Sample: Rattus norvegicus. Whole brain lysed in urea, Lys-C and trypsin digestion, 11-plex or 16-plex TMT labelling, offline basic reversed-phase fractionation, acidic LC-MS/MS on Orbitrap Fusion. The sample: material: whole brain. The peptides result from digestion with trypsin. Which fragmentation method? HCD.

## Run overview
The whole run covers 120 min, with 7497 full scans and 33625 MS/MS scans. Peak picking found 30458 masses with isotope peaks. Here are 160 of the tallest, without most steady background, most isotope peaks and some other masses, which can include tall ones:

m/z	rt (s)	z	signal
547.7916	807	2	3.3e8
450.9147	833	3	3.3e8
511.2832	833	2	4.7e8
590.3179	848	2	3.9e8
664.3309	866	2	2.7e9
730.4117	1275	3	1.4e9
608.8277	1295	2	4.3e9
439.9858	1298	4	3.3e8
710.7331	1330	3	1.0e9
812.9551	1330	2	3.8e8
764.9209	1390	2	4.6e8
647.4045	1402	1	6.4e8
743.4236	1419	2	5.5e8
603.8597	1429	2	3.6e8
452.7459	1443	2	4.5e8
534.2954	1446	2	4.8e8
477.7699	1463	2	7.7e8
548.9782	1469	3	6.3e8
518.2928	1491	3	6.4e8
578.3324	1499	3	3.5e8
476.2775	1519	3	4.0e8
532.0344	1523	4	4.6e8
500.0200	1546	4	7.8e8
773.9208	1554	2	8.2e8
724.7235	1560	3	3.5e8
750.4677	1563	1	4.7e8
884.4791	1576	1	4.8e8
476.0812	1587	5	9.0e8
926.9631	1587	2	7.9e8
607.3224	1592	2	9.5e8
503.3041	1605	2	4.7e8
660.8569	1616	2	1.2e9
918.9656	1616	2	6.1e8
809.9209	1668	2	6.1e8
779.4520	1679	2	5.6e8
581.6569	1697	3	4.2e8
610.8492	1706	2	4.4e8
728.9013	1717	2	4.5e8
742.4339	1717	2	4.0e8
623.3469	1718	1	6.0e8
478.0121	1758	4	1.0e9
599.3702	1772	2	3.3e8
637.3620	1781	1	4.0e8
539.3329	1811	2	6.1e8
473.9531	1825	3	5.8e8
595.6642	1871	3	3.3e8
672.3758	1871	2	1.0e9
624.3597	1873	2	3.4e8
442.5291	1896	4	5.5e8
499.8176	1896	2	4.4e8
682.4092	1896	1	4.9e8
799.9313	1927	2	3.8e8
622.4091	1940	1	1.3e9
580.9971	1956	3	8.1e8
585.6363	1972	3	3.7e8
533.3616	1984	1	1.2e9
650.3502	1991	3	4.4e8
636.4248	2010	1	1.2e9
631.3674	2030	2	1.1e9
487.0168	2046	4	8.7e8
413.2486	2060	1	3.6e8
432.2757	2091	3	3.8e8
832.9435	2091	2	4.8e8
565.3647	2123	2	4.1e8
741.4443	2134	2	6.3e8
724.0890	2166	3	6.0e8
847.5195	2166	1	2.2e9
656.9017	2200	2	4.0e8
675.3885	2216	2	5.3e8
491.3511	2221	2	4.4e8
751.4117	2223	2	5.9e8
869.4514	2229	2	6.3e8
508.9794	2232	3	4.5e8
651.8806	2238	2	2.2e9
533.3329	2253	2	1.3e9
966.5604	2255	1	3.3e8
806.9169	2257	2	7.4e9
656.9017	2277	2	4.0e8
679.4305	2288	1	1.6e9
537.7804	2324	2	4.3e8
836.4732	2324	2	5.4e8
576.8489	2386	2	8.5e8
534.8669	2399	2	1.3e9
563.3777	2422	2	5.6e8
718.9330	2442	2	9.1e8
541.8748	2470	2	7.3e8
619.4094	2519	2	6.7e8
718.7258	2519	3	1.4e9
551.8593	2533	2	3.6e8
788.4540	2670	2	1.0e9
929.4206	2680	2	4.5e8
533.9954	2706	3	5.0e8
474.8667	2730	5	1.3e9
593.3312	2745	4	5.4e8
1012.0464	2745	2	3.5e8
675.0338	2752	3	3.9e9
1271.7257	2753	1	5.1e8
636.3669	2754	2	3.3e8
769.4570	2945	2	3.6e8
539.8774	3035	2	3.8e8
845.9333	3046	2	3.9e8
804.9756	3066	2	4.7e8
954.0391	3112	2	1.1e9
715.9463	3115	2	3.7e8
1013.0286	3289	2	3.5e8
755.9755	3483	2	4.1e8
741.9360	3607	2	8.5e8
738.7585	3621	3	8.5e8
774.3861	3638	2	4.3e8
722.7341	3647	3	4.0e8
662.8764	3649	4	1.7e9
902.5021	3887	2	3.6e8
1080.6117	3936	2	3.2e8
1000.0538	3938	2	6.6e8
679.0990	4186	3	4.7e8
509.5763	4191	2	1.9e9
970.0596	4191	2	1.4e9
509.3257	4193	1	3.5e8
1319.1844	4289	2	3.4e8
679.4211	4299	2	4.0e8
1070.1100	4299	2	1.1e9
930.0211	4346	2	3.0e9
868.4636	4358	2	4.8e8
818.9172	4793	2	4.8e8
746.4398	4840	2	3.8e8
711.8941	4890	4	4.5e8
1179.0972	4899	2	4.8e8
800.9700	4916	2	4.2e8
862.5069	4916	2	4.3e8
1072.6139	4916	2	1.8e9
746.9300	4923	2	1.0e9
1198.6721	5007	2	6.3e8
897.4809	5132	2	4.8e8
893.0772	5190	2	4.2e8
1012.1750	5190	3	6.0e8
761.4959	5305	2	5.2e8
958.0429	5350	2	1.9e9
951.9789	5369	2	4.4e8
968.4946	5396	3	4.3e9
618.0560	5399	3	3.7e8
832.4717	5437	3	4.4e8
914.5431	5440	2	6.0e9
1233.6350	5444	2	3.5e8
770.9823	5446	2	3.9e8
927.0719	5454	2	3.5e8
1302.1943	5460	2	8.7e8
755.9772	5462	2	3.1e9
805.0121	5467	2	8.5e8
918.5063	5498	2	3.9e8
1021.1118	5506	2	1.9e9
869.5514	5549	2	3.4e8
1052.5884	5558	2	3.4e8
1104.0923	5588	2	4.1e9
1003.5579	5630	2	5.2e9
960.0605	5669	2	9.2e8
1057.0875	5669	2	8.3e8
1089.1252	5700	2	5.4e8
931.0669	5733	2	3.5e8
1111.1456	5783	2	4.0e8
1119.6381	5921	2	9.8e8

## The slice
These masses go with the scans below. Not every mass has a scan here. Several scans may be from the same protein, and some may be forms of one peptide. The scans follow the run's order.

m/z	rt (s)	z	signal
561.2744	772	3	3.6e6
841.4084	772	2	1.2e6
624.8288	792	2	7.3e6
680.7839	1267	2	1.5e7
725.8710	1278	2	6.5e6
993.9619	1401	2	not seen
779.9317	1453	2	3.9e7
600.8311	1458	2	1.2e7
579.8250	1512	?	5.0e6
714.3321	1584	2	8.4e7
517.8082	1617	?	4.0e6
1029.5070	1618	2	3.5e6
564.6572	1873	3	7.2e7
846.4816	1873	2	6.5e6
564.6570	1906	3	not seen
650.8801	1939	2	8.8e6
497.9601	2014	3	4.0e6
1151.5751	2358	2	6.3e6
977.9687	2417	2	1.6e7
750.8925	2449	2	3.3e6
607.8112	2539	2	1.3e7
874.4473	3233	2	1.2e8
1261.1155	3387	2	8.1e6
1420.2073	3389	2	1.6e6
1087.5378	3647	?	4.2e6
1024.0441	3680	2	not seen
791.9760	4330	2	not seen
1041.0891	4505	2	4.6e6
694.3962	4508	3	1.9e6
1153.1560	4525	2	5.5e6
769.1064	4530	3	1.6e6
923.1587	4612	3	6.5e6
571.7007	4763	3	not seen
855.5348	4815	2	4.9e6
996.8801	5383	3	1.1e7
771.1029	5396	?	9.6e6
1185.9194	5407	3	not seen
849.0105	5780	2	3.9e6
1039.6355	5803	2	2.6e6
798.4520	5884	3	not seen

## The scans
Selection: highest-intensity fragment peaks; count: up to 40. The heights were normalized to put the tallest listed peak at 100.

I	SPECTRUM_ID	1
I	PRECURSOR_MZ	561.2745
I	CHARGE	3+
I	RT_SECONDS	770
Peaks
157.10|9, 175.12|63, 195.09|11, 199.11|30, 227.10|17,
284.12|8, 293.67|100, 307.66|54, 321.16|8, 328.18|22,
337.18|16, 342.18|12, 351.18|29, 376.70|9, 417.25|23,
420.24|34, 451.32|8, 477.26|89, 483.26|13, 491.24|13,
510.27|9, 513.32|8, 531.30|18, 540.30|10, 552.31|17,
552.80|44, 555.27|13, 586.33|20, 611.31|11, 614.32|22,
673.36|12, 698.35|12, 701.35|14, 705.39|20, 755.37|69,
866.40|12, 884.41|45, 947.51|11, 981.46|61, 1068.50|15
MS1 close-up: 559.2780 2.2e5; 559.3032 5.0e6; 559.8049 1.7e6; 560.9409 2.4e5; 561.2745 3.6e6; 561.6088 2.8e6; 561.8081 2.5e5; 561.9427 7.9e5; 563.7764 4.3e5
Leading candidate: [TMTpro]-DGHSPEGSTATYR
Confidence in the match: very high
Annotated peaks: 175.12 -> y1, 510.27 -> y4, 611.31 -> y5, 698.35 -> y6, 755.37 -> y7, 884.41 -> y8, 981.46 -> y9, 491.24 -> y9 2+, 1068.50 -> y10, 420.24 -> b1, 477.26 -> b2, 614.32 -> b3, 307.66 -> b3 2+, 701.35 -> b4, 351.18 -> b4 2+, 321.16 -> y2-NH3, 866.40 -> y8-H2O, 342.18 -> b4-H2O 2+, 586.33 -> a3, 673.36 -> a4, 555.27 -> precursor-H2O 3+, 195.09 -> int(GH), 199.11 -> int(PE-CO), 227.10 -> int(PE), 284.12 -> int(PEG)

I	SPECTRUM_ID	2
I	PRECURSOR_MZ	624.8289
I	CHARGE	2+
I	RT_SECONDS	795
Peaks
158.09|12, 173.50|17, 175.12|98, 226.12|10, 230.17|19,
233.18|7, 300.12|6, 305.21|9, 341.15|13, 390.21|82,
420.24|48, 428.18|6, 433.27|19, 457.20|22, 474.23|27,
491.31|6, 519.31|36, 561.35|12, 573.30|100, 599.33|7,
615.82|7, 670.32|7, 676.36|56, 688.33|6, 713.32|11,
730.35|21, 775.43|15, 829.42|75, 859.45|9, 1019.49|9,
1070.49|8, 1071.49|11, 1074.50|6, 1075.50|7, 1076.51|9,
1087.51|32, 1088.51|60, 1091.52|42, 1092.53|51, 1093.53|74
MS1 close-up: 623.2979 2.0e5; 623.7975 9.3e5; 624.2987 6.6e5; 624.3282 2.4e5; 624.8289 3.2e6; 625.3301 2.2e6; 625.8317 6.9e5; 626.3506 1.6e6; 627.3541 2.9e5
Leading candidate: [TMTpro]-QQDVPSDR
Confidence in the match: very high
Annotated peaks: 175.12 -> y1, 474.23 -> y4, 573.30 -> y5, 688.33 -> y6, 433.27 -> b1, 676.36 -> b3, 775.43 -> b4, 158.09 -> y1-NH3, 457.20 -> y4-NH3, 670.32 -> y6-H2O, 615.82 -> precursor-H2O 2+, 300.12 -> int(PSD), 305.21 -> cleaved tag

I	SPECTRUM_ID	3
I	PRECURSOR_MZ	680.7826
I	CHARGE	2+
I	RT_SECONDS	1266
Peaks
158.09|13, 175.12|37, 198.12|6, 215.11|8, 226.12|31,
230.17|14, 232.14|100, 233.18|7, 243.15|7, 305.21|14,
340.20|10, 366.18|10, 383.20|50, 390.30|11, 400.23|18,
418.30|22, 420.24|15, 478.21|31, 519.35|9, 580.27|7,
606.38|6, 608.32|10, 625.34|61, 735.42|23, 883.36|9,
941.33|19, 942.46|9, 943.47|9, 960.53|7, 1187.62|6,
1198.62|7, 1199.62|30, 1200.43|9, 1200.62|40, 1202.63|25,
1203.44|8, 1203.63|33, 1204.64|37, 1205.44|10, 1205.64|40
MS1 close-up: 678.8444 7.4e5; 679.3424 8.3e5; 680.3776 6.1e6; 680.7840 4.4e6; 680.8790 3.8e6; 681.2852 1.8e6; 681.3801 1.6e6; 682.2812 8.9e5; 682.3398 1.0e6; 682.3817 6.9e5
Leading candidate: [TMTpro]-DC[Carbamidomethyl]MGDMDGR
Confidence in the match: very high
Annotated peaks: 175.12 -> y1, 232.14 -> y2, 478.21 -> y4, 941.33 -> y8, 420.24 -> b1, 580.27 -> b2, 883.36 -> b5, 158.09 -> y1-NH3, 215.11 -> y2-NH3, 305.21 -> cleaved tag
Looks chimeric with: [TMTpro]-LTSEPQPQR (2+), giving 400.23 -> y3, 519.35 -> b2, 606.38 -> b3, 625.34 -> y5, 735.42 -> b4, 942.46 -> y8, 960.53 -> b6

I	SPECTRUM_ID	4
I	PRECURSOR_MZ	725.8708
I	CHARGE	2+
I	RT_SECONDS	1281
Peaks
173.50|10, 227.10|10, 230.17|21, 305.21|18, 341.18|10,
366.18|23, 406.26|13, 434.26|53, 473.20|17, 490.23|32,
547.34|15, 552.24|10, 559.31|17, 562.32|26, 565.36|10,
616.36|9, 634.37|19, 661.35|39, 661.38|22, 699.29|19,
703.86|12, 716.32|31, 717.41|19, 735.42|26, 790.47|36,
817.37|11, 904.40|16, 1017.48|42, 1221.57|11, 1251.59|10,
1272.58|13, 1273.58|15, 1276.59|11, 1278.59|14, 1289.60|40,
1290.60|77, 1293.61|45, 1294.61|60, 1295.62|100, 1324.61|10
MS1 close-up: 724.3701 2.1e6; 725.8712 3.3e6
Leading candidate: [TMTpro]-ELSTPERGEE
Confidence in the match: very high
Annotated peaks: 490.23 -> y4, 716.32 -> y6, 817.37 -> y7, 904.40 -> y8, 1017.48 -> y9, 434.26 -> b1, 547.34 -> b2, 634.37 -> b3, 735.42 -> b4, 559.31 -> b7 2+, 473.20 -> y4-NH3, 699.29 -> y6-NH3, 616.36 -> b3-H2O, 717.41 -> b4-H2O, 406.26 -> a1, 305.21 -> cleaved tag

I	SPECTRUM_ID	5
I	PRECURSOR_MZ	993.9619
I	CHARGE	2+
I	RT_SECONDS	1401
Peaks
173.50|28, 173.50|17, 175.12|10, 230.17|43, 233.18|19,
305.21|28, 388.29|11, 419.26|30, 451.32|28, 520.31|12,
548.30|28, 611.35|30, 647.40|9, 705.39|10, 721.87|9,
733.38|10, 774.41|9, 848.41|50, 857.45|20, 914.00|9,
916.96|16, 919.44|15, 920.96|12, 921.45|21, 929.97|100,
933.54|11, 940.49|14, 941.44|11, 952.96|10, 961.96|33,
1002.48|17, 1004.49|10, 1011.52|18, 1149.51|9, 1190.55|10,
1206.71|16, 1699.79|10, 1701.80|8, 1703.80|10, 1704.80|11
Leading candidate: [TMTpro]-NEGQDAM[Oxidation]M[Oxidation]YC[Carbamidomethyl]K[TMTpro]
Confidence in the match: very high
Annotated peaks: 451.32 -> y1, 611.35 -> y2, 774.41 -> y3, 921.45 -> y4, 419.26 -> b1, 548.30 -> b2, 733.38 -> b4, 848.41 -> b5, 919.44 -> b6, 857.45 -> y4-CH4SO, 1004.49 -> y5-CH4SO, 1190.55 -> y7-CH4SO, 1002.48 -> b7-CH4SO, 1149.51 -> b8-CH4SO, 520.31 -> a2, 705.39 -> a4, 961.96 -> precursor-CH4SO 2+, 305.21 -> cleaved tag

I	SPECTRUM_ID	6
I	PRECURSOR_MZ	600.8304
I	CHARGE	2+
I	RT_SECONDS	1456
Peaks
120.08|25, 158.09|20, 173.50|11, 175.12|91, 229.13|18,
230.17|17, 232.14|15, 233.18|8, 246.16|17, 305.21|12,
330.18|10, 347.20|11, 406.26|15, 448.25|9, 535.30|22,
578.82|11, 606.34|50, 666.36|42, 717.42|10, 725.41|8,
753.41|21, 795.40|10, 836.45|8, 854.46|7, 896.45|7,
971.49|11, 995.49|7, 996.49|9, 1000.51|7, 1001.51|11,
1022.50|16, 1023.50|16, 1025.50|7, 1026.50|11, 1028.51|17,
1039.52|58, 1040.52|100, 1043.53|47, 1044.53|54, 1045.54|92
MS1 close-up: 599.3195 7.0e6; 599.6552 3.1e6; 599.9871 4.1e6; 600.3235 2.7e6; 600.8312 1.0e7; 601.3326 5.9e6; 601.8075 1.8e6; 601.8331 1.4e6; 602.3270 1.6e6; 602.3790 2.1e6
Leading candidate: [TMTpro]-TEAFTTAR
Confidence in the match: very high
Annotated peaks: 175.12 -> y1, 246.16 -> y2, 347.20 -> y3, 448.25 -> y4, 666.36 -> y6, 795.40 -> y7, 406.26 -> b1, 535.30 -> b2, 606.34 -> b3, 753.41 -> b4, 854.46 -> b5, 158.09 -> y1-NH3, 229.13 -> y2-NH3, 330.18 -> y3-NH3, 836.45 -> b5-H2O, 725.41 -> a4, 120.08 -> imm. F, 305.21 -> cleaved tag

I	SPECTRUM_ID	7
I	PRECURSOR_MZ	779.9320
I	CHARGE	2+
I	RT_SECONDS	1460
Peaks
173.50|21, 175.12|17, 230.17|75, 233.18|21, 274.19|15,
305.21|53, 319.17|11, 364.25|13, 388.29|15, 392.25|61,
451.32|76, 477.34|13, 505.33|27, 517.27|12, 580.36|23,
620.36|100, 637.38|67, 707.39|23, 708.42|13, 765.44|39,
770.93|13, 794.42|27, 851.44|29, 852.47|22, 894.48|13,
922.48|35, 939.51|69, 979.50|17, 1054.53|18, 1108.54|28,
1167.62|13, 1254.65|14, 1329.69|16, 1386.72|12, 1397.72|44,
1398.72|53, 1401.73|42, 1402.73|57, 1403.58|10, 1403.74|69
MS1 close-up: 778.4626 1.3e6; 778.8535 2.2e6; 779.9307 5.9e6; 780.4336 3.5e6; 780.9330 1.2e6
Leading candidate: [TMTpro]-SLDSSGAGEK[TMTpro]
Confidence in the match: very high
Annotated peaks: 451.32 -> y1, 580.36 -> y2, 637.38 -> y3, 708.42 -> y4, 765.44 -> y5, 852.47 -> y6, 939.51 -> y7, 1054.53 -> y8, 1167.62 -> y9, 392.25 -> b1, 505.33 -> b2, 620.36 -> b3, 707.39 -> b4, 794.42 -> b5, 851.44 -> b6, 922.48 -> b7, 979.50 -> b8, 1108.54 -> b9, 364.25 -> a1, 477.34 -> a2, 894.48 -> a7, 770.93 -> precursor-H2O 2+, 305.21 -> cleaved tag

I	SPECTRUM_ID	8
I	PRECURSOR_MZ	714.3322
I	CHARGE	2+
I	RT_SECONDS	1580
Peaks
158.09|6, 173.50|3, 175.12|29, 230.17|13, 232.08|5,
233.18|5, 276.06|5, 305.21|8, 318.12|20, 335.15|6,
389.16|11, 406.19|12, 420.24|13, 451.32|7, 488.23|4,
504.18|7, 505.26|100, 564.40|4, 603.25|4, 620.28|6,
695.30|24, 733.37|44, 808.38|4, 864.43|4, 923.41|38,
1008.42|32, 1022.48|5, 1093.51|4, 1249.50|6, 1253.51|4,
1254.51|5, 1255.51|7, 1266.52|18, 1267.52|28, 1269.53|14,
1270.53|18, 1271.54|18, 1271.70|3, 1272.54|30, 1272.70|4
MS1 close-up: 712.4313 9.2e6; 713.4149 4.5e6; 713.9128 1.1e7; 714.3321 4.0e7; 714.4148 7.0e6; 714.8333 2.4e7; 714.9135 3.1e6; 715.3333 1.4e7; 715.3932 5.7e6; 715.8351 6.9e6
Leading candidate: [TMTpro]-DC[Carbamidomethyl]DLDVAC[Carbamidomethyl]R
Confidence in the match: very high
Annotated peaks: 175.12 -> y1, 335.15 -> y2, 406.19 -> y3, 505.26 -> y4, 620.28 -> y5, 733.37 -> y6, 1008.42 -> y8, 420.24 -> b1, 695.30 -> b3, 808.38 -> b4, 923.41 -> b5, 1022.48 -> b6, 1093.51 -> b7, 158.09 -> y1-NH3, 318.12 -> y2-NH3, 389.16 -> y3-NH3, 488.23 -> y4-NH3, 603.25 -> y5-NH3, 232.08 -> int(AC[Carbamidomethyl]), 276.06 -> int(C[Carbamidomethyl]D), 504.18 -> int(C[Carbamidomethyl]DLD), 305.21 -> cleaved tag

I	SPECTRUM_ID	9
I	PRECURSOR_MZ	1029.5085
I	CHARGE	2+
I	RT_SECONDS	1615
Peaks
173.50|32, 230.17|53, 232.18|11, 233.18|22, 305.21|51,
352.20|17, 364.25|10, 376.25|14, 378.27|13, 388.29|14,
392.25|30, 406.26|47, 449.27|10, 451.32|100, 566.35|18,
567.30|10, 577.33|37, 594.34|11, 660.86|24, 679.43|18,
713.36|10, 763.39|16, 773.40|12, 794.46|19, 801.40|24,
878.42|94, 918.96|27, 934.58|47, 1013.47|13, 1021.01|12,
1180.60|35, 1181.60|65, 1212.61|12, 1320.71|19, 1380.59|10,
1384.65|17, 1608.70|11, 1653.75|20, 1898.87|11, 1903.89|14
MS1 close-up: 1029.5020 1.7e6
Leading candidate: [TMTpro]-SGQGEDPSSDDLDK[TMTpro]
Confidence in the match: very high
Annotated peaks: 451.32 -> y1, 566.35 -> y2, 679.43 -> y3, 794.46 -> y4, 1180.60 -> y8, 392.25 -> b1, 449.27 -> b2, 577.33 -> b3, 763.39 -> b5, 878.42 -> b6, 364.25 -> a1, 305.21 -> cleaved tag

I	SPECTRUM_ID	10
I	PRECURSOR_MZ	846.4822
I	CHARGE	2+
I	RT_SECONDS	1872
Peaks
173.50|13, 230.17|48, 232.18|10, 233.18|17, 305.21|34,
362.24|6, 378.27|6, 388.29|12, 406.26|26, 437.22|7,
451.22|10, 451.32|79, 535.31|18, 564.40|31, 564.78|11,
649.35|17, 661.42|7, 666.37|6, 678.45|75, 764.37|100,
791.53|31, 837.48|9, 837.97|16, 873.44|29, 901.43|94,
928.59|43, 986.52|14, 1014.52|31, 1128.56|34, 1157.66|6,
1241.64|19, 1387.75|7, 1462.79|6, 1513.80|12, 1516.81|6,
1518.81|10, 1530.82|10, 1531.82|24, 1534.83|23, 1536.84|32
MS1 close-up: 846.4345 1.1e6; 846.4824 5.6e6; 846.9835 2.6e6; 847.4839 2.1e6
Leading candidate: [TMTpro]-TENDHINLK[TMTpro]
Confidence in the match: very high
Annotated peaks: 451.32 -> y1, 564.40 -> y2, 678.45 -> y3, 791.53 -> y4, 928.59 -> y5, 1157.66 -> y7, 406.26 -> b1, 535.31 -> b2, 649.35 -> b3, 764.37 -> b4, 901.43 -> b5, 451.22 -> b5 2+, 1014.52 -> b6, 1128.56 -> b7, 564.78 -> b7 2+, 1241.64 -> b8, 661.42 -> y3-NH3, 378.27 -> a1, 873.44 -> a5, 986.52 -> a6, 837.48 -> precursor-H2O 2+, 837.97 -> precursor-NH3 2+, 305.21 -> cleaved tag

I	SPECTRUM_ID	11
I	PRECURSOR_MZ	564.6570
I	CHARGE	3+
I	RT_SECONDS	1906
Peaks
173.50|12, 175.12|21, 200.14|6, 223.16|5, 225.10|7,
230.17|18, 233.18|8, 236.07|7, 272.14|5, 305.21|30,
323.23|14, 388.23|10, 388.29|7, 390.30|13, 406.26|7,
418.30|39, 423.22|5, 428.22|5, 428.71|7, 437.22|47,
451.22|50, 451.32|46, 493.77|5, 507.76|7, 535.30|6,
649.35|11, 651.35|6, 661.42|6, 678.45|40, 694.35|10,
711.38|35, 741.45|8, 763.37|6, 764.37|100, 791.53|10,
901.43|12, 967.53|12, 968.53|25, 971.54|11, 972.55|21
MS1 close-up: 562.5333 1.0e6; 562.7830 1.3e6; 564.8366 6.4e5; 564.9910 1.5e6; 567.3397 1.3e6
The same neutral mass as scan 10, in a different charge state. Recurring here: that scan's b2, b3, b4, b5, b5 2+, y1, y3 and y4.
Leading candidate: [TMTpro]-TENDHINLK[TMTpro]
Confidence in the match: very high
Annotated peaks: 451.32 -> y1, 678.45 -> y3, 791.53 -> y4, 406.26 -> b1, 535.30 -> b2, 649.35 -> b3, 764.37 -> b4, 901.43 -> b5, 451.22 -> b5 2+, 507.76 -> b6 2+, 661.42 -> y3-NH3, 305.21 -> cleaved tag

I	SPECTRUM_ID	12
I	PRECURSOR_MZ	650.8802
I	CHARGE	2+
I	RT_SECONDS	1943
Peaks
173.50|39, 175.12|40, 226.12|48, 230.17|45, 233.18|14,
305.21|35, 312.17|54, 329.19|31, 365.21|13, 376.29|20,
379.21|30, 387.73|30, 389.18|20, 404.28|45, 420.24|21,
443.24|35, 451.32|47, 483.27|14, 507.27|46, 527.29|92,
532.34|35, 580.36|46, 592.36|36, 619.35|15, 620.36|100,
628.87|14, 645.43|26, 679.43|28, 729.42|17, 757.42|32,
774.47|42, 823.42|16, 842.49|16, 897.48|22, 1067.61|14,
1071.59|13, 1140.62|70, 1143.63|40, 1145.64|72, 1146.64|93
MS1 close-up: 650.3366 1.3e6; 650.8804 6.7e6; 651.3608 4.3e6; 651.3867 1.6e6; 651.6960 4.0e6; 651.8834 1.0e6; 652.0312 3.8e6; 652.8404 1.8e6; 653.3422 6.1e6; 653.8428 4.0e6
Leading candidate: [TMTpro]-VQLEPTPGR
Confidence in the match: very high
Annotated peaks: 175.12 -> y1, 329.19 -> y3, 527.29 -> y5, 897.48 -> y8, 404.28 -> b1, 532.34 -> b2, 645.43 -> b3, 774.47 -> b4, 312.17 -> y3-NH3, 376.29 -> a1, 305.21 -> cleaved tag
Looks chimeric with: [TMTpro]-DSLHQPQYVEK[TMTpro] (3+), giving 451.32 -> y1, 507.27 -> b2, 580.36 -> y2, 620.36 -> b3, 679.43 -> y3, 757.42 -> b4, 842.49 -> y4, 1067.61 -> y6

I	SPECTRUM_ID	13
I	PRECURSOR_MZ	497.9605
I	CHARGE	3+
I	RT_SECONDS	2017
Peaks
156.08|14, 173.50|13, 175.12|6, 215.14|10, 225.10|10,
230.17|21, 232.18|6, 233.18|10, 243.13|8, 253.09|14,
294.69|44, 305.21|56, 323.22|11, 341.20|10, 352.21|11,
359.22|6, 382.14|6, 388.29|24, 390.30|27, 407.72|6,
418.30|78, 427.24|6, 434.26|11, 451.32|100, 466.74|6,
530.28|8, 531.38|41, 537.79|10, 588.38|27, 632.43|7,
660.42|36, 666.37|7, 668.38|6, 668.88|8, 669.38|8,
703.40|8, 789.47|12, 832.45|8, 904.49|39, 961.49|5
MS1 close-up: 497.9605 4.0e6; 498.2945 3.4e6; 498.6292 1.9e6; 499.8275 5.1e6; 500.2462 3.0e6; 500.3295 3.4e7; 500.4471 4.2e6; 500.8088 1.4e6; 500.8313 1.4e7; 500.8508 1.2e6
Leading candidate: [TMTpro]-ILEEDHK[TMTpro]
Confidence in the match: very high
Annotated peaks: 451.32 -> y1, 588.38 -> y2, 294.69 -> y2 2+, 703.40 -> y3, 352.21 -> y3 2+, 832.45 -> y4, 961.49 -> y5, 537.79 -> y6 2+, 418.30 -> b1, 531.38 -> b2, 660.42 -> b3, 789.47 -> b4, 904.49 -> b5, 407.72 -> y4-H2O 2+, 390.30 -> a1, 632.43 -> a3, 215.14 -> int(LE-CO), 225.10 -> int(DH-CO), 243.13 -> int(LE), 253.09 -> int(DH), 382.14 -> int(EDH), 305.21 -> cleaved tag

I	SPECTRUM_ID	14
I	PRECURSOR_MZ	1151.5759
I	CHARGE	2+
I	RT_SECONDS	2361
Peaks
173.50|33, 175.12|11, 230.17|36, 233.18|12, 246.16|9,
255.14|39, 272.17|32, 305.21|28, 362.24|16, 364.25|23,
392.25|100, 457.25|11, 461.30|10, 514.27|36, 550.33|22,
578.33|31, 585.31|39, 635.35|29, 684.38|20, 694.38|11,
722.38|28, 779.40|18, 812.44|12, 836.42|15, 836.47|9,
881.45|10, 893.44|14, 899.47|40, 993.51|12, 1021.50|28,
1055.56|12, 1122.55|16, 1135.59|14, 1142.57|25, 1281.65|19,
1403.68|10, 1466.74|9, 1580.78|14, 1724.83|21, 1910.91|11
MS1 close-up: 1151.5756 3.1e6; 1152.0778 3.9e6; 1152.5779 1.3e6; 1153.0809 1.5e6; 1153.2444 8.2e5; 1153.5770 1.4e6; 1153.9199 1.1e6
Leading candidate: [TMTpro]-SWGSGGGQEPGVSQVAGGQPR
Confidence in the match: very high
Annotated peaks: 175.12 -> y1, 272.17 -> y2, 457.25 -> y4, 514.27 -> y5, 585.31 -> y6, 684.38 -> y7, 812.44 -> y8, 899.47 -> y9, 1055.56 -> y11, 1281.65 -> y13, 1466.74 -> y15, 1580.78 -> y17, 1724.83 -> y19, 1910.91 -> y20, 392.25 -> b1, 578.33 -> b2, 635.35 -> b3, 722.38 -> b4, 779.40 -> b5, 836.42 -> b6, 893.44 -> b7, 1021.50 -> b8, 1403.68 -> b12, 255.14 -> y2-NH3, 1135.59 -> y12-NH3, 364.25 -> a1, 550.33 -> a2, 694.38 -> a4, 993.51 -> a8, 1142.57 -> precursor-H2O 2+, 305.21 -> cleaved tag

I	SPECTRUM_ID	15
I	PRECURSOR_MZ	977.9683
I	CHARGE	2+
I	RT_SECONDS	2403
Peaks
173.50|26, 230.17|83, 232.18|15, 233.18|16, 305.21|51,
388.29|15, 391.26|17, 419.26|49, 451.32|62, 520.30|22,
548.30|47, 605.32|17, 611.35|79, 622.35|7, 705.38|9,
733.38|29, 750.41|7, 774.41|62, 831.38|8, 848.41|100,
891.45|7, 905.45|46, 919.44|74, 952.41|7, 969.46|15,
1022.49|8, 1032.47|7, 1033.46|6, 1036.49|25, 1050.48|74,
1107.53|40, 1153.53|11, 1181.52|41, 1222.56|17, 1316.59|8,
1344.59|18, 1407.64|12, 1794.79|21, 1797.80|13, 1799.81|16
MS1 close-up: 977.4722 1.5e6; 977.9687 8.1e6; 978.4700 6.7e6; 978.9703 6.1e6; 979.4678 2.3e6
Compared with scan 5, the neutral mass is about 31.99 Da lighter. Recurring here: that scan's b1, b2, b4, b5, b6, y1, y2 and y3.
Leading candidate: [TMTpro]-NEGQDAMMYC[Carbamidomethyl]K[TMTpro]
Confidence in the match: very high
Annotated peaks: 451.32 -> y1, 611.35 -> y2, 774.41 -> y3, 905.45 -> y4, 1036.49 -> y5, 1107.53 -> y6, 1222.56 -> y7, 1407.64 -> y9, 419.26 -> b1, 548.30 -> b2, 605.32 -> b3, 733.38 -> b4, 848.41 -> b5, 919.44 -> b6, 1050.48 -> b7, 1181.52 -> b8, 1344.59 -> b9, 831.38 -> b5-NH3, 1032.47 -> b7-H2O, 1033.46 -> b7-NH3, 391.26 -> a1, 520.30 -> a2, 705.38 -> a4, 891.45 -> a6, 1022.49 -> a7, 1153.53 -> a8, 1316.59 -> a9, 969.46 -> precursor-NH3 2+, 305.21 -> cleaved tag

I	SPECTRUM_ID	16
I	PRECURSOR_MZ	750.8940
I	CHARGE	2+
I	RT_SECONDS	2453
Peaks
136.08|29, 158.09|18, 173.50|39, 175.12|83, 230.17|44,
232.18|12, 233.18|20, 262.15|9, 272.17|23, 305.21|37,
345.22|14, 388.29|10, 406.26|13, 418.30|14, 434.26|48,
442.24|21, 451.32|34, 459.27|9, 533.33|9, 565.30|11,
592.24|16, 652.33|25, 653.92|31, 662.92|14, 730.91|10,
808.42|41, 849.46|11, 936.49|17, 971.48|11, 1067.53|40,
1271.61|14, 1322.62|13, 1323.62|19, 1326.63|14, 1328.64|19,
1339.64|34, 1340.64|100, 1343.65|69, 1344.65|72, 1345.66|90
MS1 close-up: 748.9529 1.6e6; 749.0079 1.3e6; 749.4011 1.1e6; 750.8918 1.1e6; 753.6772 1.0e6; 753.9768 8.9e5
Leading candidate: [TMTpro]-EMSVGYANGIR
Confidence in the match: very high
Annotated peaks: 175.12 -> y1, 345.22 -> y3, 459.27 -> y4, 849.46 -> y8, 936.49 -> y9, 1067.53 -> y10, 434.26 -> b1, 565.30 -> b2, 652.33 -> b3, 808.42 -> b5, 971.48 -> b6, 158.09 -> y1-NH3, 442.24 -> y4-NH3, 406.26 -> a1, 136.08 -> imm. Y, 305.21 -> cleaved tag

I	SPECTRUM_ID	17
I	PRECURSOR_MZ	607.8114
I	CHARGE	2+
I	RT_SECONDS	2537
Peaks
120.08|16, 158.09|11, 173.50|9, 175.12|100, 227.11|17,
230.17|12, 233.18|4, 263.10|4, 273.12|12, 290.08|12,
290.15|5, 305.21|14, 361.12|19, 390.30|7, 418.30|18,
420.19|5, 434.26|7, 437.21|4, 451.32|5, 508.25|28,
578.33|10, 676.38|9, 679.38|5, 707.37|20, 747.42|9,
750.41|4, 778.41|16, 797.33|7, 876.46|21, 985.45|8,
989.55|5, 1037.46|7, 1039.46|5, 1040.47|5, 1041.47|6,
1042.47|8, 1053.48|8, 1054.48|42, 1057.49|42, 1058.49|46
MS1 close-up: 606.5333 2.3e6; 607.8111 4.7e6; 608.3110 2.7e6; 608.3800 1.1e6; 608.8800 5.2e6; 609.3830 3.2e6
Leading candidate: [TMTpro]-LC[Carbamidomethyl]EAFDR
Confidence in the match: very high
Annotated peaks: 175.12 -> y1, 290.15 -> y2, 437.21 -> y3, 508.25 -> y4, 797.33 -> y6, 418.30 -> b1, 578.33 -> b2, 707.37 -> b3, 778.41 -> b4, 158.09 -> y1-NH3, 273.12 -> y2-NH3, 420.19 -> y3-NH3, 390.30 -> a1, 679.38 -> a3, 750.41 -> a4, 263.10 -> int(FD), 290.08 -> int(C[Carbamidomethyl]E), 361.12 -> int(C[Carbamidomethyl]EA), 120.08 -> imm. F, 305.21 -> cleaved tag

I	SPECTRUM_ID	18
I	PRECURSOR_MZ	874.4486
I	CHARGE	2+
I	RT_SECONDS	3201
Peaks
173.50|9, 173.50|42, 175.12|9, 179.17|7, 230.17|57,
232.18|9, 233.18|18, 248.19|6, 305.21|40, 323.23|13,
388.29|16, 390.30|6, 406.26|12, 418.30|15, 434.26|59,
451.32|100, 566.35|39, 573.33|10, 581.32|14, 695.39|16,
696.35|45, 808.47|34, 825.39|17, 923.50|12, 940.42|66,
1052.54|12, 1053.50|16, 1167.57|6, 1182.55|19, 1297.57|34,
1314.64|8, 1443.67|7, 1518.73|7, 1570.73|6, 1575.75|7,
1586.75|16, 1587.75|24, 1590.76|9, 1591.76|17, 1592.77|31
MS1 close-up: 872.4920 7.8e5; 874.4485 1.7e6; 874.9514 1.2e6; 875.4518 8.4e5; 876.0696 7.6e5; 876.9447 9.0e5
Leading candidate: [TMTpro]-EFDEDLEDK[TMTpro]
Confidence in the match: very high
Annotated peaks: 451.32 -> y1, 566.35 -> y2, 695.39 -> y3, 808.47 -> y4, 923.50 -> y5, 1052.54 -> y6, 1167.57 -> y7, 1314.64 -> y8, 434.26 -> b1, 581.32 -> b2, 696.35 -> b3, 825.39 -> b4, 940.42 -> b5, 1053.50 -> b6, 1182.55 -> b7, 1297.57 -> b8, 406.26 -> a1, 305.21 -> cleaved tag

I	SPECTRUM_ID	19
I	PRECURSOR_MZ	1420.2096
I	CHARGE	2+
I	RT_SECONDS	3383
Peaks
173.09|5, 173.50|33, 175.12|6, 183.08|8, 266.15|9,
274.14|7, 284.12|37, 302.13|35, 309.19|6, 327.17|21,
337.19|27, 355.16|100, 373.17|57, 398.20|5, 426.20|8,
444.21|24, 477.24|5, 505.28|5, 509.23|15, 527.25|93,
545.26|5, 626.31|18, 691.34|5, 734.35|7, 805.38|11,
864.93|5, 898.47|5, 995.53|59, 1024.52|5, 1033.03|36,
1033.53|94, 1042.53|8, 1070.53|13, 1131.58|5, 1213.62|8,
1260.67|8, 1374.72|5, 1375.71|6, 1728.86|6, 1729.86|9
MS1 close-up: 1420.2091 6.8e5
Leading candidate: [Acetyl]-MSATAATVPPAAPAGEGGPPAPPPNLTSNR
Confidence in the match: high
Annotated peaks: 175.12 -> y1, 477.24 -> y4, 898.47 -> y8, 995.53 -> y9, 1260.67 -> y12, 1374.72 -> y14, 1728.86 -> y18, 864.93 -> y18 2+, 1033.03 -> y22 2+, 1024.52 -> y22-NH3 2+, 1375.71 -> y14 13C, 1729.86 -> y18 13C

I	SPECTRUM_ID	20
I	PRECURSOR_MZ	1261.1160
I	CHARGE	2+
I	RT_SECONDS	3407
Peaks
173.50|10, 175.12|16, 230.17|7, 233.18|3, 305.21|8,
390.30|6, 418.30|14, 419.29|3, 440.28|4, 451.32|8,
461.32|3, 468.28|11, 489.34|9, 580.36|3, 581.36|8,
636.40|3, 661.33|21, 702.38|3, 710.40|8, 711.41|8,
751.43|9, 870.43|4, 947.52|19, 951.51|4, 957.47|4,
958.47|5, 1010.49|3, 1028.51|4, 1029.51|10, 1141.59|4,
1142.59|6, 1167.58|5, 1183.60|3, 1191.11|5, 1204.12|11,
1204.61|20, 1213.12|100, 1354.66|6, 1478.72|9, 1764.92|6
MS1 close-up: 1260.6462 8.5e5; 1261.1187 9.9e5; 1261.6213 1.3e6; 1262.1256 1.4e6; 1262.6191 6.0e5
Leading candidate: [TMTpro]-IAFDAESEPNNSSGSMEK[TMTpro]
Confidence in the match: very high
Annotated peaks: 451.32 -> y1, 580.36 -> y2, 711.41 -> y3, 1354.66 -> y10, 418.30 -> b1, 489.34 -> b2, 636.40 -> b3, 751.43 -> b4, 951.51 -> b6, 1167.58 -> b8, 390.30 -> a1, 305.21 -> cleaved tag

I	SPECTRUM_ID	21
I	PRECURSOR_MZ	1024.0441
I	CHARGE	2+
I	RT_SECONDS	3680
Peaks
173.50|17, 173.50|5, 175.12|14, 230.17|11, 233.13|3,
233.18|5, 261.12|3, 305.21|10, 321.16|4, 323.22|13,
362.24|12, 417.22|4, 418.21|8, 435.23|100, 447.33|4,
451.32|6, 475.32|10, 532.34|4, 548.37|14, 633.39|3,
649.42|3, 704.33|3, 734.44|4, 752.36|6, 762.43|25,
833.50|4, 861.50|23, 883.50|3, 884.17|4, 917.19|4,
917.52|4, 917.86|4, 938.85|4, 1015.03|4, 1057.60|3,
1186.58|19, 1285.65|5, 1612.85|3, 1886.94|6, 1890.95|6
Leading candidate: [TMTpro]-GLGTEVPGSLQGPDPYR
Confidence in the match: very high
Annotated peaks: 175.12 -> y1, 435.23 -> y3, 704.33 -> y6, 1186.58 -> y11, 1285.65 -> y12, 362.24 -> b1, 475.32 -> b2, 532.34 -> b3, 633.39 -> b4, 762.43 -> b5, 861.50 -> b6, 1612.85 -> b14, 321.16 -> y2-NH3, 417.22 -> y3-H2O, 418.21 -> y3-NH3, 447.33 -> a2, 734.44 -> a5, 833.50 -> a6, 1015.03 -> precursor-H2O 2+, 233.13 -> int(PY-CO), 261.12 -> int(PY), 305.21 -> cleaved tag

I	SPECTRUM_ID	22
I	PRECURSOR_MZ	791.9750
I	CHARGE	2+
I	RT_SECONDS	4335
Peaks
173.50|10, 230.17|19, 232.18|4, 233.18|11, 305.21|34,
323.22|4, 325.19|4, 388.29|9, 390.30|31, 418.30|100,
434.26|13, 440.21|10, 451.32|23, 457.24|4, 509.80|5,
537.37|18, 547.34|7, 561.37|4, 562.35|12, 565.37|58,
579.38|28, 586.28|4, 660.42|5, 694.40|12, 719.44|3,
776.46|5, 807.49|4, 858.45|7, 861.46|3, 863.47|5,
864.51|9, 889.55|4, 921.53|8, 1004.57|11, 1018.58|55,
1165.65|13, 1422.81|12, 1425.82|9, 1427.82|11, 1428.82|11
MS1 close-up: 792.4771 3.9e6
Leading candidate: [TMTpro]-LFPGGLDQK[TMTpro]
Confidence in the match: very high
Annotated peaks: 451.32 -> y1, 579.38 -> y2, 694.40 -> y3, 807.49 -> y4, 864.51 -> y5, 921.53 -> y6, 1018.58 -> y7, 509.80 -> y7 2+, 1165.65 -> y8, 418.30 -> b1, 565.37 -> b2, 719.44 -> b4, 776.46 -> b5, 889.55 -> b6, 1004.57 -> b7, 561.37 -> y2-H2O, 562.35 -> y2-NH3, 390.30 -> a1, 537.37 -> a2, 325.19 -> int(PGGL), 440.21 -> int(PGGLD), 305.21 -> cleaved tag

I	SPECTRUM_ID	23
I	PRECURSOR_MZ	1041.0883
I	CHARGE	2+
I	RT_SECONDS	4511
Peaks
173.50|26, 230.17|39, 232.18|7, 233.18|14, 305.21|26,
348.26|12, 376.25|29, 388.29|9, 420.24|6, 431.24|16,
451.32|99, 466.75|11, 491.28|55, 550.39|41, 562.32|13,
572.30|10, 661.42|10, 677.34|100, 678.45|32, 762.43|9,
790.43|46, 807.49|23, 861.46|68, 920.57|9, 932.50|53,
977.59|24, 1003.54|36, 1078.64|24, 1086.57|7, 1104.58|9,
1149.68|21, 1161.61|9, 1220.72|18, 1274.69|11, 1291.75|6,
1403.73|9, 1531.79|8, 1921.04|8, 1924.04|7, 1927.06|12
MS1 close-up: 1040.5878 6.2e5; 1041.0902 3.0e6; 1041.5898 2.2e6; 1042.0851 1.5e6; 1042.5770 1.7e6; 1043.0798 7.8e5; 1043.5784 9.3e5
Leading candidate: [TMTpro]-ADADLAAATGLEQVK[TMTpro]
Confidence in the match: very high
Annotated peaks: 451.32 -> y1, 550.39 -> y2, 678.45 -> y3, 807.49 -> y4, 920.57 -> y5, 977.59 -> y6, 1078.64 -> y7, 1149.68 -> y8, 1220.72 -> y9, 1291.75 -> y10, 376.25 -> b1, 491.28 -> b2, 562.32 -> b3, 677.34 -> b4, 790.43 -> b5, 861.46 -> b6, 932.50 -> b7, 1003.54 -> b8, 1104.58 -> b9, 1161.61 -> b10, 1274.69 -> b11, 1403.73 -> b12, 1531.79 -> b13, 661.42 -> y3-NH3, 1086.57 -> b9-H2O, 348.26 -> a1, 762.43 -> a5, 305.21 -> cleaved tag

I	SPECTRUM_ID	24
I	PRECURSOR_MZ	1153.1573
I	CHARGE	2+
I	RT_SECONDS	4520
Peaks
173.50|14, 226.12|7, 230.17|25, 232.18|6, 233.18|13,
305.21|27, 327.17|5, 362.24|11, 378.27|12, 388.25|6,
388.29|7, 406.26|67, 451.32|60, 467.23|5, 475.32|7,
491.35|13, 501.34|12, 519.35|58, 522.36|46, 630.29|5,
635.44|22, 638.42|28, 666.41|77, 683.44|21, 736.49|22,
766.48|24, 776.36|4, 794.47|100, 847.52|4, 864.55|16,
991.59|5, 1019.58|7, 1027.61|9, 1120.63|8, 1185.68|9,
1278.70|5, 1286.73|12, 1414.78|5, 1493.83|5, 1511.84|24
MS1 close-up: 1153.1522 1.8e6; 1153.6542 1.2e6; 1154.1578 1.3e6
Leading candidate: [TMTpro]-TLFQPQTGTYQTLAK[TMTpro]
Confidence in the match: very high
Annotated peaks: 451.32 -> y1, 522.36 -> y2, 635.44 -> y3, 736.49 -> y4, 864.55 -> y5, 1027.61 -> y6, 1185.68 -> y8, 1286.73 -> y9, 1414.78 -> y10, 1511.84 -> y11, 406.26 -> b1, 519.35 -> b2, 666.41 -> b3, 794.47 -> b4, 1019.58 -> b6, 1120.63 -> b7, 1278.70 -> b9, 847.52 -> y5-NH3, 1493.83 -> y11-H2O, 501.34 -> b2-H2O, 378.27 -> a1, 491.35 -> a2, 638.42 -> a3, 766.48 -> a4, 991.59 -> a6, 226.12 -> int(QP), 327.17 -> int(PQT), 305.21 -> cleaved tag

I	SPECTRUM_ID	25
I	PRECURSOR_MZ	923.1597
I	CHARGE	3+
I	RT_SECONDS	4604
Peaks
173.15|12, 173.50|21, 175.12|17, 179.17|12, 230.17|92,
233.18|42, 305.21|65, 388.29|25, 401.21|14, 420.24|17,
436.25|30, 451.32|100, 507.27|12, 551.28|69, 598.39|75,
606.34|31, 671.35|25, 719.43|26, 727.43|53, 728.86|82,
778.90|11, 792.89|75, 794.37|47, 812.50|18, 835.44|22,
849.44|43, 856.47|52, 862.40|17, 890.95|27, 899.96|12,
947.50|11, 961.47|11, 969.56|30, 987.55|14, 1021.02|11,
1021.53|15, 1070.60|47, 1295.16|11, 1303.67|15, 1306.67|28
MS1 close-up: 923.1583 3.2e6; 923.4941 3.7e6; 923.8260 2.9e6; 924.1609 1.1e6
Leading candidate: [TMTpro]-MDQDK[TMTpro]DDQITLEEFK[TMTpro]
Confidence in the match: very high
Annotated peaks: 451.32 -> y1, 598.39 -> y2, 727.43 -> y3, 856.47 -> y4, 969.56 -> y5, 1070.60 -> y6, 987.55 -> y11 2+, 436.25 -> b1, 551.28 -> b2, 794.37 -> b4, 671.35 -> b6 2+, 728.86 -> b7 2+, 792.89 -> b8 2+, 849.44 -> b9 2+, 899.96 -> b10 2+, 1021.02 -> b12 2+, 890.95 -> b10-H2O 2+, 947.50 -> b11-H2O 2+, 305.21 -> cleaved tag, 1021.53 -> b12 2+ 13C

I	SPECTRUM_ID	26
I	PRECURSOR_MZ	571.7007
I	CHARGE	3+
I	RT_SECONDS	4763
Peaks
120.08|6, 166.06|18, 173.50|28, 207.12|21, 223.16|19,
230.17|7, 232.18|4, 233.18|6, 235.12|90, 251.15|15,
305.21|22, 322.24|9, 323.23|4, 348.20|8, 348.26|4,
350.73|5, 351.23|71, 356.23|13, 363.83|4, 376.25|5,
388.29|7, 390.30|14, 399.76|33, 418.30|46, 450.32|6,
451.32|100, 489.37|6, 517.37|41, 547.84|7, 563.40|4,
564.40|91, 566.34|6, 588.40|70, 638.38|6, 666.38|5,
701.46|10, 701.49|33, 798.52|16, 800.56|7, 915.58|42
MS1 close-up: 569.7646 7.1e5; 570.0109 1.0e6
Leading candidate: [TMTpro]-LVAIVDPHIK[TMTpro]
Confidence in the match: very high
Annotated peaks: 451.32 -> y1, 564.40 -> y2, 701.46 -> y3, 351.23 -> y3 2+, 798.52 -> y4, 399.76 -> y4 2+, 418.30 -> b1, 517.37 -> b2, 588.40 -> b3, 701.49 -> b4, 800.56 -> b5, 915.58 -> b6, 566.34 -> b8-H2O 2+, 390.30 -> a1, 489.37 -> a2, 207.12 -> int(PH-CO), 223.16 -> int(HI-CO), 235.12 -> int(PH), 251.15 -> int(HI), 348.20 -> int(PHI), 305.21 -> cleaved tag

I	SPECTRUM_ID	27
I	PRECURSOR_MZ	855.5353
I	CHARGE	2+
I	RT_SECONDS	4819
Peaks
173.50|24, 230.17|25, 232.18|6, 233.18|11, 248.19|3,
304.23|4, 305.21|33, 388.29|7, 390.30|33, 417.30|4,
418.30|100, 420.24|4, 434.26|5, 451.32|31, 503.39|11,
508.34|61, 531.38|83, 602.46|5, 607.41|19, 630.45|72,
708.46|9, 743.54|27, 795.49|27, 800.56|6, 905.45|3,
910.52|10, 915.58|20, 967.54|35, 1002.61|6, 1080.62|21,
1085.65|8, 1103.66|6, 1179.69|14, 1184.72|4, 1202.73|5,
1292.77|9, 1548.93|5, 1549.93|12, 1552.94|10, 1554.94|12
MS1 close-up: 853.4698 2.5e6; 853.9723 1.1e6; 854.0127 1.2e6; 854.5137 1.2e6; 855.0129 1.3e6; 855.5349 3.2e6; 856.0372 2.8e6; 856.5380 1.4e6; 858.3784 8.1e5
Leading candidate: [TMTpro]-LIVIGDSTVGK[TMTpro]
Confidence in the match: very high
Annotated peaks: 451.32 -> y1, 508.34 -> y2, 607.41 -> y3, 708.46 -> y4, 795.49 -> y5, 910.52 -> y6, 967.54 -> y7, 1080.62 -> y8, 1179.69 -> y9, 1292.77 -> y10, 418.30 -> b1, 531.38 -> b2, 630.45 -> b3, 743.54 -> b4, 800.56 -> b5, 915.58 -> b6, 1002.61 -> b7, 1103.66 -> b8, 1202.73 -> b9, 1085.65 -> b8-H2O, 1184.72 -> b9-H2O, 390.30 -> a1, 503.39 -> a2, 602.46 -> a3, 305.21 -> cleaved tag

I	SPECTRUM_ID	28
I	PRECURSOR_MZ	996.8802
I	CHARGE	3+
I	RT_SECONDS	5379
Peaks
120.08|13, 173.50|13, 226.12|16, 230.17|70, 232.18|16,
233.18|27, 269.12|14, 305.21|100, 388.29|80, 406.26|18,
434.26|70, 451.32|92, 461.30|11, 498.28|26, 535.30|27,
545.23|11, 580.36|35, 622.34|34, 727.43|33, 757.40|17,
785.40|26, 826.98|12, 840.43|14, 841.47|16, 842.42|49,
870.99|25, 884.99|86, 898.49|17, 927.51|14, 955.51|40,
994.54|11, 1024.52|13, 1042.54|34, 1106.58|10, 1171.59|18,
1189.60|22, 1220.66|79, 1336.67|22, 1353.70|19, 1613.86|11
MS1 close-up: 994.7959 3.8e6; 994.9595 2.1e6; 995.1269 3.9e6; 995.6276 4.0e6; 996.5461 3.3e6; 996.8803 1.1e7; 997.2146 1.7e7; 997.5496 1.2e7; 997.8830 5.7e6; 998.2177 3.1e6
Leading candidate: [TMTpro]-ETSYGLSFFK[TMTpro]PQPGNFEK[TMTpro]
Confidence in the match: very high
Annotated peaks: 451.32 -> y1, 580.36 -> y2, 727.43 -> y3, 841.47 -> y4, 898.49 -> y5, 498.28 -> y6 2+, 1220.66 -> y8, 826.98 -> y9 2+, 434.26 -> b1, 535.30 -> b2, 622.34 -> b3, 785.40 -> b4, 842.42 -> b5, 955.51 -> b6, 1042.54 -> b7, 1189.60 -> b8, 1336.67 -> b9, 884.99 -> b10 2+, 1106.58 -> y7-NH3, 1024.52 -> b7-H2O, 1171.59 -> b8-H2O, 406.26 -> a1, 757.40 -> a4, 927.51 -> a6, 226.12 -> int(PQ), 269.12 -> int(PGN), 545.23 -> int(PGNFE), 120.08 -> imm. F, 305.21 -> cleaved tag

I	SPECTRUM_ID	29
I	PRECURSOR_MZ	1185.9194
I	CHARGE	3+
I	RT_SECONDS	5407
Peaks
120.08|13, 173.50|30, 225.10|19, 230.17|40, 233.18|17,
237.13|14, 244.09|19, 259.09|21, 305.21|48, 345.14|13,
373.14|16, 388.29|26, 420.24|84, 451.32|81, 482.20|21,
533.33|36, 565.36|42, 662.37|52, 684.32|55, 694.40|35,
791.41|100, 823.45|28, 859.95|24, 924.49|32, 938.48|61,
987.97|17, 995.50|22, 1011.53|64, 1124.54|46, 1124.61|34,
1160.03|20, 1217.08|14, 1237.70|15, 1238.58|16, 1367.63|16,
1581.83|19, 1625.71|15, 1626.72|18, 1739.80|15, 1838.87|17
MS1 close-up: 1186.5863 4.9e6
Leading candidate: [TMTpro]-DLEEFGENEEEIVHSQELLSTEENK[TMTpro]
Confidence in the match: very high
Annotated peaks: 451.32 -> y1, 565.36 -> y2, 694.40 -> y3, 823.45 -> y4, 924.49 -> y5, 1011.53 -> y6, 1124.61 -> y7, 1237.70 -> y8, 1581.83 -> y11, 859.95 -> y12 2+, 420.24 -> b1, 533.33 -> b2, 662.37 -> b3, 791.41 -> b4, 938.48 -> b5, 995.50 -> b6, 1124.54 -> b7, 1238.58 -> b8, 1367.63 -> b9, 1625.71 -> b11, 987.97 -> b14 2+, 1160.03 -> b17 2+, 225.10 -> int(HS), 237.13 -> int(VH), 244.09 -> int(EN), 259.09 -> int(EE), 345.14 -> int(SQE), 373.14 -> int(ENE), 482.20 -> int(HSQE), 120.08 -> imm. F, 305.21 -> cleaved tag, 1626.72 -> b11 13C

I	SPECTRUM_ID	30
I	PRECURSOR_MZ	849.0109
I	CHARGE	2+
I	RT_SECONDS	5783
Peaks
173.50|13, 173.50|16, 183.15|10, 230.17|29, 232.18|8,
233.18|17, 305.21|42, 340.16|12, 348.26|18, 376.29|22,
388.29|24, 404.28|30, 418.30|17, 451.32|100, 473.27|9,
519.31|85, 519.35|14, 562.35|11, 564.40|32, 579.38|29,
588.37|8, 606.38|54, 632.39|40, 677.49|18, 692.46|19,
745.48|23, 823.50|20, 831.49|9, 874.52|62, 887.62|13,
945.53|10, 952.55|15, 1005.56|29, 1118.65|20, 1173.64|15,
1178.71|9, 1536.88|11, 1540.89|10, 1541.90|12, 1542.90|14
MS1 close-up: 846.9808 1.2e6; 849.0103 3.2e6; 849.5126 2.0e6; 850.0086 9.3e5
Leading candidate: [TMTpro]-VDILEMLQK[TMTpro]
Confidence in the match: very high
Annotated peaks: 451.32 -> y1, 579.38 -> y2, 692.46 -> y3, 823.50 -> y4, 952.55 -> y5, 1178.71 -> y7, 404.28 -> b1, 519.31 -> b2, 632.39 -> b3, 745.48 -> b4, 874.52 -> b5, 1005.56 -> b6, 1118.65 -> b7, 562.35 -> y2-NH3, 376.29 -> a1, 305.21 -> cleaved tag

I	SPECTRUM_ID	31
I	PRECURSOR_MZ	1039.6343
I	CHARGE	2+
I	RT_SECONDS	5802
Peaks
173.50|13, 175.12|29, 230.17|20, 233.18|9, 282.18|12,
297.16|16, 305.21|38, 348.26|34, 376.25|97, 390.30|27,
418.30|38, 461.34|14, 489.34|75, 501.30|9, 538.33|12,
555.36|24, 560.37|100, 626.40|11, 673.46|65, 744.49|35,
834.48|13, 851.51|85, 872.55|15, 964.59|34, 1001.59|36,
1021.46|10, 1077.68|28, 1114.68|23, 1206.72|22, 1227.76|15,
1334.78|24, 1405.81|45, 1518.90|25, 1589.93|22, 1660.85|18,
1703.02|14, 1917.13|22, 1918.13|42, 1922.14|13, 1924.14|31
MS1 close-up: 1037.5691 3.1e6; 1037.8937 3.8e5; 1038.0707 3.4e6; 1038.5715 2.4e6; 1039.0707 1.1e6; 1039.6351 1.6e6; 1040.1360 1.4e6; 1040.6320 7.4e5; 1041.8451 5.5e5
Leading candidate: [TMTpro]-ALALAQEILPQAPIAVR
Confidence in the match: very high
Annotated peaks: 175.12 -> y1, 555.36 -> y5, 626.40 -> y6, 851.51 -> y8, 964.59 -> y9, 1077.68 -> y10, 1206.72 -> y11, 1334.78 -> y12, 1405.81 -> y13, 1518.90 -> y14, 1589.93 -> y15, 1703.02 -> y16, 376.25 -> b1, 489.34 -> b2, 560.37 -> b3, 673.46 -> b4, 744.49 -> b5, 872.55 -> b6, 1001.59 -> b7, 1114.68 -> b8, 1227.76 -> b9, 538.33 -> y5-NH3, 834.48 -> y8-NH3, 348.26 -> a1, 461.34 -> a2, 282.18 -> int(API), 297.16 -> int(PQA), 305.21 -> cleaved tag

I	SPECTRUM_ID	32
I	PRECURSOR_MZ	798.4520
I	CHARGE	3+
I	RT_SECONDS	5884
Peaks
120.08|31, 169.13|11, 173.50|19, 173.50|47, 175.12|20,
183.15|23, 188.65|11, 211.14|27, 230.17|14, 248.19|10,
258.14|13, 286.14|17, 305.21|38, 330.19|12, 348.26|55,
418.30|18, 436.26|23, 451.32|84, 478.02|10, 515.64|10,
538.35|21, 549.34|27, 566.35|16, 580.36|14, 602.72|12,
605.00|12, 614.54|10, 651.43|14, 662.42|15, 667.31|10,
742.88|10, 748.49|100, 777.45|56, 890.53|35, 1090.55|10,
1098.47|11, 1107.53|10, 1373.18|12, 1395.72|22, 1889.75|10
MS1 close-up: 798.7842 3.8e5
Leading candidate: [TMTpro]-MLLDIFDENLHPLSK[TMTpro]
Confidence in the match: very high
Annotated peaks: 451.32 -> y1, 538.35 -> y2, 651.43 -> y3, 748.49 -> y4, 436.26 -> b1, 549.34 -> b2, 662.42 -> b3, 777.45 -> b4, 890.53 -> b5, 1395.72 -> b9, 183.15 -> int(PL-CO), 211.14 -> int(PL), 120.08 -> imm. F, 305.21 -> cleaved tag

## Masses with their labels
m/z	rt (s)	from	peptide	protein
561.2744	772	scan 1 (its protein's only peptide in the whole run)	[TMTpro]-DGHSPEGSTATYR	Pex14 (rests on one peptide)
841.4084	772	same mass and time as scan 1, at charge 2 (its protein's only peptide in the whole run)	[TMTpro]-DGHSPEGSTATYR	Pex14 (rests on one peptide)
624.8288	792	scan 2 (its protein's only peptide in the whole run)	[TMTpro]-QQDVPSDR	Tsc1 (rests on one peptide)
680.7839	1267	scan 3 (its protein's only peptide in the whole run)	[TMTpro]-DC[Carbamidomethyl]MGDMDGR	Adprh (rests on one peptide)
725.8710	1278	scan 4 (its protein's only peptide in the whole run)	[TMTpro]-ELSTPERGEE	Tex264 (rests on one peptide)
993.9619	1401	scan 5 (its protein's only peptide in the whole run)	[TMTpro]-NEGQDAM[Oxidation]M[Oxidation]YC[Carbamidomethyl]K[TMTpro]	Nptn (rests on one peptide)
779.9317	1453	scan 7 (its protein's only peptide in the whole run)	[TMTpro]-SLDSSGAGEK[TMTpro]	Bcl2l13 (rests on one peptide)
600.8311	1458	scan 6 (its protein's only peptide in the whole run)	[TMTpro]-TEAFTTAR	Abcd2 (rests on one peptide)
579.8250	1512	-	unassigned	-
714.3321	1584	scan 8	[TMTpro]-DC[Carbamidomethyl]DLDVAC[Carbamidomethyl]R	Aldh3a2 (or a close relative)
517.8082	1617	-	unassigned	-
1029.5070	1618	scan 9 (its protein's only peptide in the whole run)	[TMTpro]-SGQGEDPSSDDLDK[TMTpro]	Ufl1 (rests on one peptide)
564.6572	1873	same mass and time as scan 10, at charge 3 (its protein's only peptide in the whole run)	[TMTpro]-TENDHINLK[TMTpro]	Sumo3 (rests on one peptide)
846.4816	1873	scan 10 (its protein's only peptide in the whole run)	[TMTpro]-TENDHINLK[TMTpro]	Sumo3 (rests on one peptide)
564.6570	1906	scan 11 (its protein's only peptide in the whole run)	[TMTpro]-TENDHINLK[TMTpro]	Sumo3 (rests on one peptide)
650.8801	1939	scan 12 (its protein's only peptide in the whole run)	[TMTpro]-VQLEPTPGR	Dguok (rests on one peptide)
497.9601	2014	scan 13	[TMTpro]-ILEEDHK[TMTpro]	Eif4enif1
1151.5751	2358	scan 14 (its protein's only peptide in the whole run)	[TMTpro]-SWGSGGGQEPGVSQVAGGQPR	Rell2 (rests on one peptide)
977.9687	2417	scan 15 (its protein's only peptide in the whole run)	[TMTpro]-NEGQDAMMYC[Carbamidomethyl]K[TMTpro]	Nptn (rests on one peptide)
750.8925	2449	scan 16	[TMTpro]-EMSVGYANGIR	Pdpr
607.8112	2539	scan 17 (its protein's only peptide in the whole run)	[TMTpro]-LC[Carbamidomethyl]EAFDR	Mpp1 (rests on one peptide)
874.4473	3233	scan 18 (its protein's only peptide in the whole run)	[TMTpro]-EFDEDLEDK[TMTpro]	Septin3 (rests on one peptide)
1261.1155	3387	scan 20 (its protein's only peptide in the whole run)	[TMTpro]-IAFDAESEPNNSSGSMEK[TMTpro]	Elmo1 (rests on one peptide)
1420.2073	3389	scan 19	[Acetyl]-MSATAATVPPAAPAGEGGPPAPPPNLTSNR	Vamp2
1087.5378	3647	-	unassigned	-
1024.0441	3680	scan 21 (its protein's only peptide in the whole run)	[TMTpro]-GLGTEVPGSLQGPDPYR	Tmem205 (rests on one peptide)
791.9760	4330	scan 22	[TMTpro]-LFPGGLDQK[TMTpro]	Calr
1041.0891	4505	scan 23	[TMTpro]-ADADLAAATGLEQVK[TMTpro]	Custos
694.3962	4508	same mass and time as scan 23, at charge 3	[TMTpro]-ADADLAAATGLEQVK[TMTpro]	Custos
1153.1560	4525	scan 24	[TMTpro]-TLFQPQTGTYQTLAK[TMTpro]	Sec24c
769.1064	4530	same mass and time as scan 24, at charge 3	[TMTpro]-TLFQPQTGTYQTLAK[TMTpro]	Sec24c
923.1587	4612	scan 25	[TMTpro]-MDQDK[TMTpro]DDQITLEEFK[TMTpro]	Hpcal4
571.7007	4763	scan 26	[TMTpro]-LVAIVDPHIK[TMTpro]	Ganab
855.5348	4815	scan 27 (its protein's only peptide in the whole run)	[TMTpro]-LIVIGDSTVGK[TMTpro]	Rab39a (rests on one peptide)
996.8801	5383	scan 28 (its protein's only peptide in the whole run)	[TMTpro]-ETSYGLSFFK[TMTpro]PQPGNFEK[TMTpro]	Samm50 (rests on one peptide)
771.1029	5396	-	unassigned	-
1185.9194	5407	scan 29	[TMTpro]-DLEEFGENEEEIVHSQELLSTEENK[TMTpro]	Sltm
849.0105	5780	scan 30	[TMTpro]-VDILEMLQK[TMTpro]	Eif4enif1
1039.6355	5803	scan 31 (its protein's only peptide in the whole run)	[TMTpro]-ALALAQEILPQAPIAVR	Echdc2 (rests on one peptide)
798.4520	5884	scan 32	[TMTpro]-MLLDIFDENLHPLSK[TMTpro]	Ccny

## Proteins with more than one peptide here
- Scans 13 and 30: 2 peptides of Eukaryotic translation initiation factor 4E nuclear import factor 1 (Eif4enif1, A0A8I6A9M0). These scans cover residues 261-267 and 415-423 of its 1004 residues.